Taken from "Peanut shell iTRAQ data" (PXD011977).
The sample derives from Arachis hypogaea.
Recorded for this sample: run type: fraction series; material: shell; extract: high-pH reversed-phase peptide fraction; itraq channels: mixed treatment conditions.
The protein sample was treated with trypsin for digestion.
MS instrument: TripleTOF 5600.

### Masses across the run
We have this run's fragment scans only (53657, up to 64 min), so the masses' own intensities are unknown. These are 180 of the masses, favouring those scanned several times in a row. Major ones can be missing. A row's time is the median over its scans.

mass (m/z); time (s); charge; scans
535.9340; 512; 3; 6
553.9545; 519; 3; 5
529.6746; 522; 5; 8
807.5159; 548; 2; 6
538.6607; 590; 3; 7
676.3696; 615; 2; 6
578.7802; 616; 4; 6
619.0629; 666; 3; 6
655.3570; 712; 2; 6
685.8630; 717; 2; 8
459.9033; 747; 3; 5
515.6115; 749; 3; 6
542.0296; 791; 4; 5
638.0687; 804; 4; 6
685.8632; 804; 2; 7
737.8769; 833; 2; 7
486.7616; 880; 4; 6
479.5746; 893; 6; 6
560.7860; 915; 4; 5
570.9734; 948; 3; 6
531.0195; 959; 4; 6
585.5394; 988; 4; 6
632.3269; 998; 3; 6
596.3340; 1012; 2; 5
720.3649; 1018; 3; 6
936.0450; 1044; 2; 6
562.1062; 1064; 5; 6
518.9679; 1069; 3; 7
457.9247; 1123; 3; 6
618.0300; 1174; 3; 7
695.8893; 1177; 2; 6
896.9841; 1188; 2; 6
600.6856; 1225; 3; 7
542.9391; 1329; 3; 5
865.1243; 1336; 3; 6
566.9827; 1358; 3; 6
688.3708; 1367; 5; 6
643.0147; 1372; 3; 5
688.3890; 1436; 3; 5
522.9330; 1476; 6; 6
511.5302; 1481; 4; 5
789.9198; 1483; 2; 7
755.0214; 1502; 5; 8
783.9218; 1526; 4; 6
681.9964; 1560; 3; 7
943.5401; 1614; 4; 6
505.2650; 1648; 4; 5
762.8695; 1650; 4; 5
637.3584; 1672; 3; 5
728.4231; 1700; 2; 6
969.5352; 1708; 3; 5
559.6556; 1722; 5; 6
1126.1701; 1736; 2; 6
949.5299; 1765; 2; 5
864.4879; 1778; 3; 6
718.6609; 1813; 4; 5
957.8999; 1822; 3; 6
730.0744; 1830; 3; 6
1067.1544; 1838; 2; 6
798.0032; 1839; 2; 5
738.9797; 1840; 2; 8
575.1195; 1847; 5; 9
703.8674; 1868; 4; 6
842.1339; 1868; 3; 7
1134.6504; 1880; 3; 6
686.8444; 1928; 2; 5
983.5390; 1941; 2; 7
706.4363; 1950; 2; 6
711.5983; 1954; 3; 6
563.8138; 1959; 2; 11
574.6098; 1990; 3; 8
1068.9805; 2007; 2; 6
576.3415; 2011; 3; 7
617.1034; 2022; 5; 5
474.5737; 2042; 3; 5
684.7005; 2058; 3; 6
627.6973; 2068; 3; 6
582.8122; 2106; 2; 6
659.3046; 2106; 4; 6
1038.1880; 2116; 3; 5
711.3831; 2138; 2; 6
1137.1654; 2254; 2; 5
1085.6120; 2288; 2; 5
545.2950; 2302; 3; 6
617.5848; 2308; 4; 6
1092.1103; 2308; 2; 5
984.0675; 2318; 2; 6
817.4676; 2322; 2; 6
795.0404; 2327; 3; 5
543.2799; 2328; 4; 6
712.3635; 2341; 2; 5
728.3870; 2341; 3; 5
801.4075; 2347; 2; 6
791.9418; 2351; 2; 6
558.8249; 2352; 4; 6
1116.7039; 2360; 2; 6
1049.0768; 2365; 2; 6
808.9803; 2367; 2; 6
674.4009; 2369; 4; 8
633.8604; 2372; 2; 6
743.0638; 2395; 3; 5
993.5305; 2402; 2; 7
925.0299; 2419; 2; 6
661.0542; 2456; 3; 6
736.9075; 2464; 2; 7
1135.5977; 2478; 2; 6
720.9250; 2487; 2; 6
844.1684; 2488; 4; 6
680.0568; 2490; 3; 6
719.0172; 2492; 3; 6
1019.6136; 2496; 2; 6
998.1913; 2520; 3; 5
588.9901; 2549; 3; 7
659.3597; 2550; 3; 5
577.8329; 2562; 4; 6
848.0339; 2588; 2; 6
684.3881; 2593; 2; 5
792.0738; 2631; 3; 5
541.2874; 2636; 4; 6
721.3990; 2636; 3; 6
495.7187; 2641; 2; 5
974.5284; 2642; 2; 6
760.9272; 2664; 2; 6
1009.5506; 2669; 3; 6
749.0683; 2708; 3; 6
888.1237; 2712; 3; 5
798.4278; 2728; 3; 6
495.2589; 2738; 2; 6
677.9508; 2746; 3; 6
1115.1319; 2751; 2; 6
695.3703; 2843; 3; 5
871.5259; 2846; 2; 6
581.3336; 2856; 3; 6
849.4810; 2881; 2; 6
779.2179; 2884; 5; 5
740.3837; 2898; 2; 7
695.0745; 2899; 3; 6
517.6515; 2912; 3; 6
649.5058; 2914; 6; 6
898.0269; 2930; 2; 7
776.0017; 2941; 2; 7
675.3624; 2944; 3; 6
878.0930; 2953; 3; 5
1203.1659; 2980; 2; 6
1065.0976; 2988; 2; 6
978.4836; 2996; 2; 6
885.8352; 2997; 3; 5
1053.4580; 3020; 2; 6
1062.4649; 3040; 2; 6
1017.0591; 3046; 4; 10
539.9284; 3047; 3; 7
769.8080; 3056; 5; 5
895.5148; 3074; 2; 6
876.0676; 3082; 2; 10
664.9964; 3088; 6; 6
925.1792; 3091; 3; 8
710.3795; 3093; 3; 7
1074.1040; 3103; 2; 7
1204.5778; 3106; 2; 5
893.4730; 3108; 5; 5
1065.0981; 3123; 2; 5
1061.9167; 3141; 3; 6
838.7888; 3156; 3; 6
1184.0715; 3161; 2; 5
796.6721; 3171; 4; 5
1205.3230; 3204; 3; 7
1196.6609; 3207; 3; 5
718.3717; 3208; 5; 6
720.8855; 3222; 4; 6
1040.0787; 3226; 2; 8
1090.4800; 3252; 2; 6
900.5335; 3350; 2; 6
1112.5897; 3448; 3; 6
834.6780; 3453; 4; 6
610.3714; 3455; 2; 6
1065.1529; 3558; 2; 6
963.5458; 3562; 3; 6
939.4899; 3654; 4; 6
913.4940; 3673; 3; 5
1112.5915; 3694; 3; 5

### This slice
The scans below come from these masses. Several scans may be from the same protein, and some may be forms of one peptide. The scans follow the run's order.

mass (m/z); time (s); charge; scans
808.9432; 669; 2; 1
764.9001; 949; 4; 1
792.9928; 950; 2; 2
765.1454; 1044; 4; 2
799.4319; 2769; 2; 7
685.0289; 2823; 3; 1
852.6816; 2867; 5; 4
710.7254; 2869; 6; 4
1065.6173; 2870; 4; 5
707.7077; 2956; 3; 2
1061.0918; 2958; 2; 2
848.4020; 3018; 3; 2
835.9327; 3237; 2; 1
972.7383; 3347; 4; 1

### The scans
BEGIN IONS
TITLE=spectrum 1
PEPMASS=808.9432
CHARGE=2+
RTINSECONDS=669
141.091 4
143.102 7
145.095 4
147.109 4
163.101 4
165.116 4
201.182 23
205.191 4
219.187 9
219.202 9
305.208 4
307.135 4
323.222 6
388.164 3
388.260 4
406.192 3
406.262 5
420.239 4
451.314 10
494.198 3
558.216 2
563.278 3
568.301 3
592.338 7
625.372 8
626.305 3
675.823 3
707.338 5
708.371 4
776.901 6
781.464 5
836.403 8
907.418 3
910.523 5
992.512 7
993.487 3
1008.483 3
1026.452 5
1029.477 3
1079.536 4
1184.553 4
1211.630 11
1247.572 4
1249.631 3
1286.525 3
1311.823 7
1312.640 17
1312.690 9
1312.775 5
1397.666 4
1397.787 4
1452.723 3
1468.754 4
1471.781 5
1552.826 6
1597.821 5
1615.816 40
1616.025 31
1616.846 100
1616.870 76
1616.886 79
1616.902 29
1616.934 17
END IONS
Sequence: [iTRAQ8plex]-TWDEGVSSK[iTRAQ8plex] [fairly confident]
Fragment matches: 451.314: y1 | 625.372: y3 | 781.464: y5 | 910.523: y6 | 1211.630: y8 | 406.262: b1 | 592.338: b2 | 836.403: b4 | 992.512: b6 | 1079.536: b7 | 1616.870: prec

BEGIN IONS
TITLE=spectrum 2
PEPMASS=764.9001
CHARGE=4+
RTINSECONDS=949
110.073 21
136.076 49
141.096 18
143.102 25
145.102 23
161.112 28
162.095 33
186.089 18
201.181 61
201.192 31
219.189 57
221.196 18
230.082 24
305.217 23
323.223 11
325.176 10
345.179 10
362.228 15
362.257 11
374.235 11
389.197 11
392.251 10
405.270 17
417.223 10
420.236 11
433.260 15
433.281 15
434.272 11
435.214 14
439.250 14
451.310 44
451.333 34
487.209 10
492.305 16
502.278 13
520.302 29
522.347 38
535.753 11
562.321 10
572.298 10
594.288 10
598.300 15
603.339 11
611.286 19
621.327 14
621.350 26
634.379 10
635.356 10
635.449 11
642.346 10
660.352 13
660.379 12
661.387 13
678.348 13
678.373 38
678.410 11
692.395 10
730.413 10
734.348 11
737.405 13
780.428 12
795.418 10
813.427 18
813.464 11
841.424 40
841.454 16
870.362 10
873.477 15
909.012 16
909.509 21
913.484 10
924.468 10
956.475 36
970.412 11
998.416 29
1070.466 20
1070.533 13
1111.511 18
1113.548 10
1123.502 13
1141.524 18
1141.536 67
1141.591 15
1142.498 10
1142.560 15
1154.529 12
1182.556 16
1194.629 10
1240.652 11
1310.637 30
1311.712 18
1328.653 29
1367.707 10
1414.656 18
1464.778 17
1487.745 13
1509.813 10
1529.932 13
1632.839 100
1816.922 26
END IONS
Sequence: [iTRAQ8plex]-GASTGYDNAVALPAGGRGDEEELAK[iTRAQ8plex] [confident]
Fragment matches: 451.310: y1 | 522.347: y2 | 635.449: y3 | 1194.629: y8 | 1464.778: y11 | 1632.839: y13 | 873.477: y14 2+ | 362.228: b1 | 520.302: b3 | 621.350: b4 | 678.373: b5 | 841.424: b6 | 956.475: b7 | 1141.536: b9 | 374.235: y4-NH3 2+ | 603.339: b4-H2O | 660.352: b5-H2O | 405.270: a2 | 492.305: a3 | 1113.548: a9 | 136.076: Imm-Y

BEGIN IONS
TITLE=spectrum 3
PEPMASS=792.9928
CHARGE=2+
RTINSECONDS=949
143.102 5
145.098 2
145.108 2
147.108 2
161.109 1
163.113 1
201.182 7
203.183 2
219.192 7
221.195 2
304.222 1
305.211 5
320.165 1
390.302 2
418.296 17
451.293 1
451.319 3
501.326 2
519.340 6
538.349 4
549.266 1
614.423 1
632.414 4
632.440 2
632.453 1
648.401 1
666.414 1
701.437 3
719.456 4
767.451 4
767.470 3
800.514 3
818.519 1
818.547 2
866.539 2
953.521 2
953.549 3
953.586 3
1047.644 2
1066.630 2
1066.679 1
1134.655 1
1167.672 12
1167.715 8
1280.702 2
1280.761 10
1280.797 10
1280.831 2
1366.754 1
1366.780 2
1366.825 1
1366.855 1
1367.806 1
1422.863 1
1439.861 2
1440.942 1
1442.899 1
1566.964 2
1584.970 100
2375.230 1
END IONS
Sequence: [iTRAQ8plex]-ITLSVTQSK[iTRAQ8plex] [confident]
Fragment matches: 451.319: y1 | 538.349: y2 | 666.414: y3 | 767.451: y4 | 866.539: y5 | 953.549: y6 | 1066.630: y7 | 1167.672: y8 | 418.296: b1 | 519.340: b2 | 632.440: b3 | 719.456: b4 | 818.519: b5 | 1047.644: b7 | 1134.655: b8 | 648.401: y3-H2O | 501.326: b2-H2O | 614.423: b3-H2O | 701.437: b4-H2O | 800.514: b5-H2O | 390.302: a1 | 1584.970: prec | 305.211: cleaved tag

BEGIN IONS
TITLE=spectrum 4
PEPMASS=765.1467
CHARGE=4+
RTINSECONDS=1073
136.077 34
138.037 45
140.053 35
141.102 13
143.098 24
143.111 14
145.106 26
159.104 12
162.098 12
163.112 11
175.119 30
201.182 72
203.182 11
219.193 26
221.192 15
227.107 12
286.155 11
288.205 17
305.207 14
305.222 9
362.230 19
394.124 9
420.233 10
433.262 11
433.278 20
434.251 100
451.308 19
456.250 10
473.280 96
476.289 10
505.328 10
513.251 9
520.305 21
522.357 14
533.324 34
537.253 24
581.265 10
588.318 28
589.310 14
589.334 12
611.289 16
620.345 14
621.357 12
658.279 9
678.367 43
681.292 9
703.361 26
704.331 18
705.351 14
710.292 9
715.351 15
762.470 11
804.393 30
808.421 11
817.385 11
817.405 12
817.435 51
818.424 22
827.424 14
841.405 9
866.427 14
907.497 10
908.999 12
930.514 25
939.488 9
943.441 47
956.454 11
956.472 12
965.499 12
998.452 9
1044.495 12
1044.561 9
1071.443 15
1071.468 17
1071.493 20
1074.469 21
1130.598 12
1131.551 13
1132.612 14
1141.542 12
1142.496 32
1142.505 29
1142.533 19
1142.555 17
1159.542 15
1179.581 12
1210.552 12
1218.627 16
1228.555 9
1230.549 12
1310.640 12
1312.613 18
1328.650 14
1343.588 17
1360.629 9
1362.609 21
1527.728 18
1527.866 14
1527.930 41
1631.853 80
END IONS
Relative to scan 2, this peptide measures about 0.99 Da heavier. Shared peaks include that scan's b1, b3, b4, b5, b7 and y2. Shifted by that mass: that scan's b9 to 1142.533.
Sequence: [iTRAQ8plex]-GASTGYDN[Deamidated]AVALPAGGRGDEEELAK[iTRAQ8plex] [leaning]; alternatively [iTRAQ8plex]-GASTGYDNAVALPAGGRGDEEELAK[iTRAQ8plex] via the M+1 peak [doubtful]
A deamidated peptide is hard to tell from a heavier isotope of the unmodified one.
Fragment matches under the best match: 522.357: y2 | 908.999: y15 2+ | 362.230: b1 | 433.278: b2 | 520.305: b3 | 621.357: b4 | 678.367: b5 | 956.454: b7 | 1071.493: b8 | 1142.533: b9 | 1312.613: b11 | 505.328: y2-NH3 | 808.421: y13-NH3 2+ | 136.077: Imm-Y

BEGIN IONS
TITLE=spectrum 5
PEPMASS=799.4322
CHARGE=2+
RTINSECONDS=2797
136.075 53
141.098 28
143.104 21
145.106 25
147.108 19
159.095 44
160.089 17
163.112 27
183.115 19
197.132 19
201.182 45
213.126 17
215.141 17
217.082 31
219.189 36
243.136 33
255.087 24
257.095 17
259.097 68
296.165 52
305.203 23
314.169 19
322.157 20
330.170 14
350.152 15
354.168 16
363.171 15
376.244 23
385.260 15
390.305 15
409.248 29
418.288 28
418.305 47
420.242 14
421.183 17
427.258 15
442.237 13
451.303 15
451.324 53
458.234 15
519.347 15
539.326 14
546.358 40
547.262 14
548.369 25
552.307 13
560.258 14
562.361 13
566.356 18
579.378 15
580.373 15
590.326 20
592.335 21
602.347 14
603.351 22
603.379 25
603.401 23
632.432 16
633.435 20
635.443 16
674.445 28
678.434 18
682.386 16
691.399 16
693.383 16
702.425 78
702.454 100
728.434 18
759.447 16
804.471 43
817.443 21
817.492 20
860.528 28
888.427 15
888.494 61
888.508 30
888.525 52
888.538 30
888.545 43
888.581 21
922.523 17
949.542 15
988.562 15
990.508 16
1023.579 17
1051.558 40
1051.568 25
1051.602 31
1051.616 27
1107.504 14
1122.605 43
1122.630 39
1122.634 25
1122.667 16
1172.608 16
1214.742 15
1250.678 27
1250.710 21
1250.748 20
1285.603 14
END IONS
Sequence: [iTRAQ8plex]-IQGVWYAQLES [confident]
Fragment matches: 547.262: y5 | 418.305: b1 | 546.358: b2 | 603.379: b3 | 702.454: b4 | 888.525: b5 | 1051.602: b6 | 1122.630: b7 | 1250.678: b8 | 217.082: y2-H2O | 330.170: y3-H2O | 390.305: a1 | 860.528: a5 | 136.075: Imm-Y

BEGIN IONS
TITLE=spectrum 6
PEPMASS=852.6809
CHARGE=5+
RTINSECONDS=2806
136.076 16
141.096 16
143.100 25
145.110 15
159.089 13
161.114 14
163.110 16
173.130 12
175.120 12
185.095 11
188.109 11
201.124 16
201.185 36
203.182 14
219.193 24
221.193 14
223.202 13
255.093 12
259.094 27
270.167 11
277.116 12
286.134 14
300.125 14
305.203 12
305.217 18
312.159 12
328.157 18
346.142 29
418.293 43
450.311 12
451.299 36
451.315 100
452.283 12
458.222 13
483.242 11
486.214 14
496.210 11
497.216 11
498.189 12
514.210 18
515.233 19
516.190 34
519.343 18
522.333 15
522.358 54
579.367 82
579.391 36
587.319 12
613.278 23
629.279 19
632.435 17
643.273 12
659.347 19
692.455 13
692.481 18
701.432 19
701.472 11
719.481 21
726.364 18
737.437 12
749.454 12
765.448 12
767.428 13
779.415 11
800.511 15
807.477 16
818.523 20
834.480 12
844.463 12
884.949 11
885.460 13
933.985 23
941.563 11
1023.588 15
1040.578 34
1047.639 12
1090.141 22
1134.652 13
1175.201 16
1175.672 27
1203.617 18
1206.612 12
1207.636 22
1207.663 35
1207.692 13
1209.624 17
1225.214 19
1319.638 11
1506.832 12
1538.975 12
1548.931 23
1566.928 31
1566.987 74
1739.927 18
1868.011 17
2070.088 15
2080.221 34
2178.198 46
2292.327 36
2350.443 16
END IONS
Compared with scan 3, the neutral mass is about 2674.40 Da heavier. The peaks in common include that scan's b1, b2, b3, b5, b7, b8 and y1.
Sequence: [iTRAQ8plex]-ITLSVTQSK[iTRAQ8plex]PETGEVIGVFESIQPSDTDLGAK[iTRAQ8plex] [confident]
Fragment matches: 451.315: y1 | 522.358: y2 | 579.367: y3 | 692.455: y4 | 807.477: y5 | 1207.636: y9 | 418.293: b1 | 519.343: b2 | 632.435: b3 | 818.523: b5 | 1047.639: b7 | 1134.652: b8 | 1566.987: b9 | 1040.578: b14 2+ | 1090.141: b15 2+ | 2292.327: b16 | 1175.201: b17 2+ | 659.347: y10-H2O 2+ | 701.432: b4-H2O | 800.511: b5-H2O | 1548.931: b9-H2O | 458.222: int ESIQ | 514.210: int PETGE | 516.190: int PSDTD | 613.278: int PETGEV

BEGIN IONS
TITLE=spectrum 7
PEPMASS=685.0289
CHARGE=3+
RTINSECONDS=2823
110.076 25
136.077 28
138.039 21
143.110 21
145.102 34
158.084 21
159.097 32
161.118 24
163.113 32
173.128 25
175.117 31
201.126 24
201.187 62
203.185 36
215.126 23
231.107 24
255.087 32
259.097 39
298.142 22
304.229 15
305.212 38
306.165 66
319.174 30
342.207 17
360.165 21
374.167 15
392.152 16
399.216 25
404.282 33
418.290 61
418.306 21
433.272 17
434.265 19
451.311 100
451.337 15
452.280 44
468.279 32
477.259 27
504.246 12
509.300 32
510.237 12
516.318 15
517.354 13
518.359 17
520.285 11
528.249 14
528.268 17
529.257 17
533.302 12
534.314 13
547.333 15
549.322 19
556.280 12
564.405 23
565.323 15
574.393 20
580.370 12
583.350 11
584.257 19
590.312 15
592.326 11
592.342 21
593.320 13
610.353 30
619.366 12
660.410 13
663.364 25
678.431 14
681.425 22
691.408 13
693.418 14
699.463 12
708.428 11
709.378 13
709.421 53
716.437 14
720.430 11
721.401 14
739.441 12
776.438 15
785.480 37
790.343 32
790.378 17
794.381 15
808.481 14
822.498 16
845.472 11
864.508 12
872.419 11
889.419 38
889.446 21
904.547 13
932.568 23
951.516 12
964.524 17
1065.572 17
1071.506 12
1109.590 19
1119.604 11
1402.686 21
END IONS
Sequence: [iTRAQ8plex]-FGTVLENVVFDEHSR [confident]
Fragment matches: 175.117: y1 | 399.216: y3 | 528.249: y4 | 790.343: y6 | 889.419: y7 | 452.280: b1 | 509.300: b2 | 610.353: b3 | 709.421: b4 | 822.498: b5 | 1065.572: b7 | 510.237: y4-H2O | 592.342: b3-H2O | 691.408: b4-H2O | 681.425: a4 | 305.212: cleaved tag

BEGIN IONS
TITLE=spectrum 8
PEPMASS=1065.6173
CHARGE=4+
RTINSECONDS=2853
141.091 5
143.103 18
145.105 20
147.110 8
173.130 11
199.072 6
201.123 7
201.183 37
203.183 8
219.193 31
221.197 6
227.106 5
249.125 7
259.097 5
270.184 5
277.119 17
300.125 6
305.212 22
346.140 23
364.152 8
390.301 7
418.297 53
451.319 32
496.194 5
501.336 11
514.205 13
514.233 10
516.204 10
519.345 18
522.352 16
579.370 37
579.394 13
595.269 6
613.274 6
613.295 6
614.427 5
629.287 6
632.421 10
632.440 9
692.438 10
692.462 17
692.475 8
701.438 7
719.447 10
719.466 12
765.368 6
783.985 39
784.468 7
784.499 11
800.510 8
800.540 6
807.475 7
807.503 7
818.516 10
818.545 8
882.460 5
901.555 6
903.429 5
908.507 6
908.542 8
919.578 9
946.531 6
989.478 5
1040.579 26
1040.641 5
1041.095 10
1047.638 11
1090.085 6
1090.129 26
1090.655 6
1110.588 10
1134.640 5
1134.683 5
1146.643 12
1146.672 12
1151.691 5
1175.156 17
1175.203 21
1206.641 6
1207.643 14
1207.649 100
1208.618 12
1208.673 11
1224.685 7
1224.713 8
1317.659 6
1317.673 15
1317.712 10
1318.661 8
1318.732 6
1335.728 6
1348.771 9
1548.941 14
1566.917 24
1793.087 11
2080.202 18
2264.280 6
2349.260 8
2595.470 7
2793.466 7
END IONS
The same neutral mass as scan 6, in a different charge state. Recurring here: that scan's b14 2+, b15 2+, y1, y2, y3, y4, y5 and y9.
Sequence: [iTRAQ8plex]-ITLSVTQSK[iTRAQ8plex]PETGEVIGVFESIQPSDTDLGAK[iTRAQ8plex] [confident]
Fragment matches: 451.319: y1 | 522.352: y2 | 579.370: y3 | 692.462: y4 | 807.475: y5 | 908.542: y6 | 1110.588: y8 | 1207.649: y9 | 1335.728: y10 | 418.297: b1 | 519.345: b2 | 632.421: b3 | 719.466: b4 | 818.516: b5 | 919.578: b6 | 1047.638: b7 | 1134.683: b8 | 783.985: b9 2+ | 1793.087: b11 | 2080.202: b14 | 1040.579: b14 2+ | 1090.129: b15 2+ | 1146.672: b16 2+ | 1175.156: b17 2+ | 1224.713: b18 2+ | 2595.470: b19 | 1317.712: y10-H2O | 1318.661: y10-NH3 | 501.336: b2-H2O | 614.427: b3-H2O | 701.438: b4-H2O | 800.510: b5-H2O | 901.555: b6-H2O | 1548.941: b9-H2O | 390.301: a1 | 173.130: int LS-CO | 201.123: int LS | 249.125: int FE-CO | 270.184: int VIG | 277.119: int FE | 346.140: int FES-H2O | 364.152: int FES | 305.212: cleaved tag

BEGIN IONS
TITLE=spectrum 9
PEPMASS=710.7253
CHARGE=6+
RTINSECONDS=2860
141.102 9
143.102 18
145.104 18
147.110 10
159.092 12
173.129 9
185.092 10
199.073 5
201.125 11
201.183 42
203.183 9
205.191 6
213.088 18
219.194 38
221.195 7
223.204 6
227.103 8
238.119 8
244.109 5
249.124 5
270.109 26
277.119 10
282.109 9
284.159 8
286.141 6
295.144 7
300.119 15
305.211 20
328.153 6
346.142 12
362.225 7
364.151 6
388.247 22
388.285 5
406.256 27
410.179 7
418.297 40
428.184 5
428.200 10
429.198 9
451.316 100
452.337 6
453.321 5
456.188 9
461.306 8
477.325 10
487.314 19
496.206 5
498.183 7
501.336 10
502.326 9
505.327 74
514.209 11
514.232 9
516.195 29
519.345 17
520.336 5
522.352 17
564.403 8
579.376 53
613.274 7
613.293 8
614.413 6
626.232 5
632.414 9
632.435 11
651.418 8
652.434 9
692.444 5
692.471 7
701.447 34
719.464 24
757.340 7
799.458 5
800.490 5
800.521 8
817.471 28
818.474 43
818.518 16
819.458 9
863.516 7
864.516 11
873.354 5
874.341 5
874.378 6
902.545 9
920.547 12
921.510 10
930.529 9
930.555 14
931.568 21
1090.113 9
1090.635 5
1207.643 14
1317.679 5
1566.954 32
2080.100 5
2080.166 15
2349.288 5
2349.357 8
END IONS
Same neutral mass as scan 6, at another charge. Shared peaks include scan 6's b3, b5, b9, y1, y2, y3, y4 and y9.
Sequence: [iTRAQ8plex]-ITLSVTQSK[iTRAQ8plex]PETGEVIGVFESIQPSDTDLGAK[iTRAQ8plex] [fairly confident]
Fragment matches: 451.316: y1 | 522.352: y2 | 579.376: y3 | 692.471: y4 | 1207.643: y9 | 418.297: b1 | 519.345: b2 | 632.435: b3 | 719.464: b4 | 818.518: b5 | 1566.954: b9 | 2080.166: b14 | 1090.113: b15 2+ | 2349.357: b17 | 505.327: y2-NH3 | 1317.679: y10-H2O | 501.336: b2-H2O | 614.413: b3-H2O | 701.447: b4-H2O | 800.521: b5-H2O | 282.109: int PSD-H2O | 286.141: int GEV | 300.119: int PSD | 346.142: int FES-H2O | 364.151: int FES | 514.209: int PETGE | 516.195: int PSDTD | 305.211: cleaved tag

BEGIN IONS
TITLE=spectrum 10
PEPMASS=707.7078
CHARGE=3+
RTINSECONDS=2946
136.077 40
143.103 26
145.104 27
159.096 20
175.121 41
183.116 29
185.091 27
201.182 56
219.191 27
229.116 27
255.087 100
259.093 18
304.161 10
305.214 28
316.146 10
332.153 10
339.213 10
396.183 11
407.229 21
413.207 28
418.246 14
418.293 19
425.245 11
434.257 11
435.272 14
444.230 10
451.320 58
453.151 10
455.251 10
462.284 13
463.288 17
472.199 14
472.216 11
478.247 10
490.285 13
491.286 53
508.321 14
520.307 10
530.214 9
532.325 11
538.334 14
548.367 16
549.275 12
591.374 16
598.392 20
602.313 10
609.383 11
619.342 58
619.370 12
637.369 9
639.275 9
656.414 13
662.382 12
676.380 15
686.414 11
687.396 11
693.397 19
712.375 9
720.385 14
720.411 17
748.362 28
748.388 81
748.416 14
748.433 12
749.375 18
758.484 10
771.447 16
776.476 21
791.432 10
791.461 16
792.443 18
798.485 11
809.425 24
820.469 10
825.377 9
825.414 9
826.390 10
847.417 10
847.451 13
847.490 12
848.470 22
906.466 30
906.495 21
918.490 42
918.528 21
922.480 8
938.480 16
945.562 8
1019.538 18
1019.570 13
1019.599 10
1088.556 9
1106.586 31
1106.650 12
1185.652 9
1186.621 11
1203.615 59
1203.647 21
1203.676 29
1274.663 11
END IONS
Sequence: [iTRAQ8plex]-WQEVAPSIDENLFIR [confident]
Fragment matches: 175.121: y1 | 435.272: y3 | 662.382: y5 | 791.432: y6 | 906.466: y7 | 1019.538: y8 | 1106.586: y9 | 1203.647: y10 | 602.313: y10 2+ | 1274.663: y11 | 491.286: b1 | 619.342: b2 | 748.388: b3 | 847.451: b4 | 918.490: b5 | 418.246: y3-NH3 | 1088.556: y9-H2O | 1186.621: y10-NH3 | 463.288: a1 | 720.411: a3 | 316.146: int SID | 472.199: int IDEN

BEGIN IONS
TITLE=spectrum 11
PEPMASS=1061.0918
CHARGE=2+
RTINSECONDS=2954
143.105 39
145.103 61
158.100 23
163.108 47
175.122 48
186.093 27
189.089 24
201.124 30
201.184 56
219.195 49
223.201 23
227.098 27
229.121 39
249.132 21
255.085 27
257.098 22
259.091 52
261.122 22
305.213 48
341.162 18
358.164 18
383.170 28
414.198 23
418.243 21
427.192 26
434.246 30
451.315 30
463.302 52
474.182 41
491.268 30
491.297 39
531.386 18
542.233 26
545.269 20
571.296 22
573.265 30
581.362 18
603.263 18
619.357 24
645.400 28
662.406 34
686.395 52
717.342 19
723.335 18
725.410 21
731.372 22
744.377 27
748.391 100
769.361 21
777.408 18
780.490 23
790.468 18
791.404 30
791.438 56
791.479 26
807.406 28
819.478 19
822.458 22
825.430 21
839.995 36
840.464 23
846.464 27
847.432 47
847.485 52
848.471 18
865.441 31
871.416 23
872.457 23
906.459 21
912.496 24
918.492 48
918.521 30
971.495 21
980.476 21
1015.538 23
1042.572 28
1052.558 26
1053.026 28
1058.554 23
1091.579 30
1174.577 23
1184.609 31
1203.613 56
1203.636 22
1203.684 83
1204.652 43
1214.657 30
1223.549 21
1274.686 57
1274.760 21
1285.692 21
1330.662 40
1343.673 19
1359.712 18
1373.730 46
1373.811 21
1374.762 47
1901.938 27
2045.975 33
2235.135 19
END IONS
Same neutral mass as scan 10, in a different charge state and at about the same time. Shared peaks include scan 10's b2, b3, b5, y1, y6, y7, y10 and y11.
Sequence: [iTRAQ8plex]-WQEVAPSIDENLFIR [confident]
Fragment matches: 175.122: y1 | 662.406: y5 | 791.438: y6 | 906.459: y7 | 1203.636: y10 | 1274.686: y11 | 1373.730: y12 | 491.297: b1 | 619.357: b2 | 748.391: b3 | 918.492: b5 | 1015.538: b6 | 418.243: y3-NH3 | 807.406: y14-NH3 2+ | 731.372: b3-NH3 | 463.302: a1 | 1052.558: prec-NH3 2+ | 305.213: cleaved tag

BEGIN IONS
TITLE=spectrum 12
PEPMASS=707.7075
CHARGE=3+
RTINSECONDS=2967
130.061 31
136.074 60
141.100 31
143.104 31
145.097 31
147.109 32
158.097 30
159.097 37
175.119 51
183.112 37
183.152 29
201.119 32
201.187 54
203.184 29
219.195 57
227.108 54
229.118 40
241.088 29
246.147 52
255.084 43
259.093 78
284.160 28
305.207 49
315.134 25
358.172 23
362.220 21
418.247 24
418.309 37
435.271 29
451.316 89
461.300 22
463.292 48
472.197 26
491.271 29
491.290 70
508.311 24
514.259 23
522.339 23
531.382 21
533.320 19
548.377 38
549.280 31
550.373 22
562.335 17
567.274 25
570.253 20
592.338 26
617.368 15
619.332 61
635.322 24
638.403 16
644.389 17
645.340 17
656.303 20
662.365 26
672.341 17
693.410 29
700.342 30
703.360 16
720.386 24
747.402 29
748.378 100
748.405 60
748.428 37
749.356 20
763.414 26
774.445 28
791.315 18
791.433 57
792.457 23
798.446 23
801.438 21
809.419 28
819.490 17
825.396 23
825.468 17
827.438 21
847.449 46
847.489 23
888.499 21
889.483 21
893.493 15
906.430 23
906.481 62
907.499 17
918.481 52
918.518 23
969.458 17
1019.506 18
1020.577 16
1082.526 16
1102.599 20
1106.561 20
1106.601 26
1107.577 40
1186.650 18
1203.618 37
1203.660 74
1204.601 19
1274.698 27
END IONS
The same precursor as scan 10 and at about the same time. Shared peaks include that scan's b3, b4, b5, y1, y3, y6, y7 and y9.
Sequence: [iTRAQ8plex]-WQEVAPSIDENLFIR [confident]
Fragment matches: 175.119: y1 | 435.271: y3 | 791.433: y6 | 906.481: y7 | 1106.601: y9 | 1203.618: y10 | 1274.698: y11 | 491.290: b1 | 748.405: b3 | 847.449: b4 | 918.481: b5 | 1102.599: b7 | 418.247: y3-NH3 | 463.292: a1 | 720.386: a3

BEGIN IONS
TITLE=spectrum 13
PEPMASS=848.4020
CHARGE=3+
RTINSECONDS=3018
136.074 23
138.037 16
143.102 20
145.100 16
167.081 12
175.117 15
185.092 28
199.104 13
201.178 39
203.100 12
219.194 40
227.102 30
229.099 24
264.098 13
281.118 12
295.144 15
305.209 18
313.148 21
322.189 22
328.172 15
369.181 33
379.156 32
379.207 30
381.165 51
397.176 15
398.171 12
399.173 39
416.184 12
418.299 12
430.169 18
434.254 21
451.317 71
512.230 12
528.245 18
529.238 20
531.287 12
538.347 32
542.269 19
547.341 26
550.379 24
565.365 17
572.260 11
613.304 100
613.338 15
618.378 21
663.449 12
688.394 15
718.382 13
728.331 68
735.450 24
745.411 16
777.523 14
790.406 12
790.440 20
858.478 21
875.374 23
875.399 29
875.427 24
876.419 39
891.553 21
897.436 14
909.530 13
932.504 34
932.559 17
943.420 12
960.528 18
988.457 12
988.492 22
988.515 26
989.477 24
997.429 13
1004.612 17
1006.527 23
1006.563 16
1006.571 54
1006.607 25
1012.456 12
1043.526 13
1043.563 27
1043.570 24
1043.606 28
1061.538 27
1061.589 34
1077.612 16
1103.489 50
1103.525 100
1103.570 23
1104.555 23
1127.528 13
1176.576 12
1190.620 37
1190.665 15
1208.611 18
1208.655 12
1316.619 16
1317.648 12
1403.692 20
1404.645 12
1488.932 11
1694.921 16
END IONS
Sequence: [Acetyl]-TTPSPSPSQSGASNVDLFDAYFGR [fairly confident]
Fragment matches: 175.117: y1 | 379.207: y3 | 542.269: y4 | 613.304: y5 | 728.331: y6 | 875.399: y7 | 988.492: y8 | 1316.619: y11 | 1012.456: b10 | 227.102: b2-H2O | 136.074: Imm-Y

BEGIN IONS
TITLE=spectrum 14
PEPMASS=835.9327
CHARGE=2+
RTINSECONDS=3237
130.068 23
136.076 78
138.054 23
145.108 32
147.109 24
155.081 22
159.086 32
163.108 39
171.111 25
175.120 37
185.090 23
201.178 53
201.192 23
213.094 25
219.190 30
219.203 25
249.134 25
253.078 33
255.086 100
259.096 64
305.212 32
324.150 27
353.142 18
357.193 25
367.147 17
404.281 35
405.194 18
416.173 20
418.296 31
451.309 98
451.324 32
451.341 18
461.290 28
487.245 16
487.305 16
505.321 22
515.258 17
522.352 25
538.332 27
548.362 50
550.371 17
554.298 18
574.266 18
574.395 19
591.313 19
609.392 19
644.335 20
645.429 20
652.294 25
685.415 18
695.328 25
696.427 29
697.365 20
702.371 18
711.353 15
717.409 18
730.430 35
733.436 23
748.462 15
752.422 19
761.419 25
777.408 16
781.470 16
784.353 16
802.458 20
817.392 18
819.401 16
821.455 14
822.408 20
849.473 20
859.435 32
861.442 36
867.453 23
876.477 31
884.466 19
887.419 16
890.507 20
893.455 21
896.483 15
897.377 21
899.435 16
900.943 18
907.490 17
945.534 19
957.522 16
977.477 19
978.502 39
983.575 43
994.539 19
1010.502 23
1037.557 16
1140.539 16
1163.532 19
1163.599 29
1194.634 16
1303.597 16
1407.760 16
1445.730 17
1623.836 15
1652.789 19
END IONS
Sequence: unidentified

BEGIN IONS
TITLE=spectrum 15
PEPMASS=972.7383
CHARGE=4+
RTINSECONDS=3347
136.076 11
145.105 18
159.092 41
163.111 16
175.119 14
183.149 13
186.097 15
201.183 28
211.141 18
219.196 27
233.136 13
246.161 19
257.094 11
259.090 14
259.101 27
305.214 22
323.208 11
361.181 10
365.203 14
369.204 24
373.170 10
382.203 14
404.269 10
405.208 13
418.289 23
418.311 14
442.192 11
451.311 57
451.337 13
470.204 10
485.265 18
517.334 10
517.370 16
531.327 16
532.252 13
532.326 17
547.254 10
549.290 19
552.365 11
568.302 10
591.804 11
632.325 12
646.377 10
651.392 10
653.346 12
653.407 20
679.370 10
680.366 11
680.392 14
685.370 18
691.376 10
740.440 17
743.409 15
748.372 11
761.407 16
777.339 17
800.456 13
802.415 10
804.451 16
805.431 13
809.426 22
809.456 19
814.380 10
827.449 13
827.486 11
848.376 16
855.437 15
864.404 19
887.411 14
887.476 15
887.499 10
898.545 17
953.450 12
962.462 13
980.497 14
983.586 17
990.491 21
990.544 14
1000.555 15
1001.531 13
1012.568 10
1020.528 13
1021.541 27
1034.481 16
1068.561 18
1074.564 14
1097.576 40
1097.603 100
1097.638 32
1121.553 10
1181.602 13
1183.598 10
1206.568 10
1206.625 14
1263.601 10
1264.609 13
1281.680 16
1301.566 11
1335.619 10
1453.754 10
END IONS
Sequence: [iTRAQ8plex]-IFDEPNWGTFDTNDDIDSVWGFNASSTTK[iTRAQ8plex] [fairly confident]
Fragment matches: 451.311: y1 | 552.365: y2 | 653.407: y3 | 740.440: y4 | 827.486: y5 | 1012.568: y7 | 418.289: b1 | 680.392: b3 | 809.426: b4 | 1020.528: b6 | 1206.625: b7 | 809.456: y5-H2O | 159.092: Imm-W | 305.214: cleaved tag

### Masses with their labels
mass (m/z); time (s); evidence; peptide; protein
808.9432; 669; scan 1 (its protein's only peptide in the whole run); [iTRAQ8plex]-TWDEGVSSK[iTRAQ8plex]; Glutaredoxin-dependent peroxiredoxin (A0A444ZCL3) (rests on one peptide)
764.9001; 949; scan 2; [iTRAQ8plex]-GASTGYDNAVALPAGGRGDEEELAK[iTRAQ8plex]; 33 kDa subunit of oxygen evolving system of photosystem II (A0A445EWR5)
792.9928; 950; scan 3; [iTRAQ8plex]-ITLSVTQSK[iTRAQ8plex]; 33 kDa subunit of oxygen evolving system of photosystem II (A0A445EWR5)
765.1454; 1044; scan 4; [iTRAQ8plex]-GASTGYDN[Deamidated]AVALPAGGRGDEEELAK[iTRAQ8plex] (uncertain); 33 kDa subunit of oxygen evolving system of photosystem II (A0A445EWR5)
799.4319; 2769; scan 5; [iTRAQ8plex]-IQGVWYAQLES; 33 kDa subunit of oxygen evolving system of photosystem II (A0A445EWR5)
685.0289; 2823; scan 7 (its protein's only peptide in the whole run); [iTRAQ8plex]-FGTVLENVVFDEHSR; phosphoenolpyruvate carboxykinase (ATP) (A0A444WVY4) (rests on one peptide)
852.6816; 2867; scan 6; [iTRAQ8plex]-ITLSVTQSK[iTRAQ8plex]PETGEVIGVFESIQPSDTDLGAK[iTRAQ8plex]; 33 kDa subunit of oxygen evolving system of photosystem II (A0A445EWR5)
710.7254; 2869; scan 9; [iTRAQ8plex]-ITLSVTQSK[iTRAQ8plex]PETGEVIGVFESIQPSDTDLGAK[iTRAQ8plex]; 33 kDa subunit of oxygen evolving system of photosystem II (A0A445EWR5)
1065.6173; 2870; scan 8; [iTRAQ8plex]-ITLSVTQSK[iTRAQ8plex]PETGEVIGVFESIQPSDTDLGAK[iTRAQ8plex]; 33 kDa subunit of oxygen evolving system of photosystem II (A0A445EWR5)
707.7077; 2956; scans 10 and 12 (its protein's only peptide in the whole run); [iTRAQ8plex]-WQEVAPSIDENLFIR; FAD-binding PCMH-type domain-containing protein (A0A444ZT41) (rests on one peptide)
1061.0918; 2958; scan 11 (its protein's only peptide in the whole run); [iTRAQ8plex]-WQEVAPSIDENLFIR; FAD-binding PCMH-type domain-containing protein (A0A444ZT41) (rests on one peptide)
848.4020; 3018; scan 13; [Acetyl]-TTPSPSPSQSGASNVDLFDAYFGR; Uncharacterized protein (A0A445CW74)
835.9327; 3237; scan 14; unlabelled; -
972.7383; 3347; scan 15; [iTRAQ8plex]-IFDEPNWGTFDTNDDIDSVWGFNASSTTK[iTRAQ8plex]; Uncharacterized protein (A0A445CW74)

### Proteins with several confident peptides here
- Scans 2, 3, 4, 5, 6, 8 and 9: 4 peptides of 33 kDa subunit of oxygen evolving system of photosystem II (Ahy_A01g004653, A0A445EWR5). These scans cover residues 248-272, 285-316 and 323-333 of its 333 residues.
- Scans 13 and 15: 2 peptides of Uncharacterized protein (Ahy_A06g030366, A0A445CW74). These scans cover residues 2-25 and 844-872 of its 1011 residues.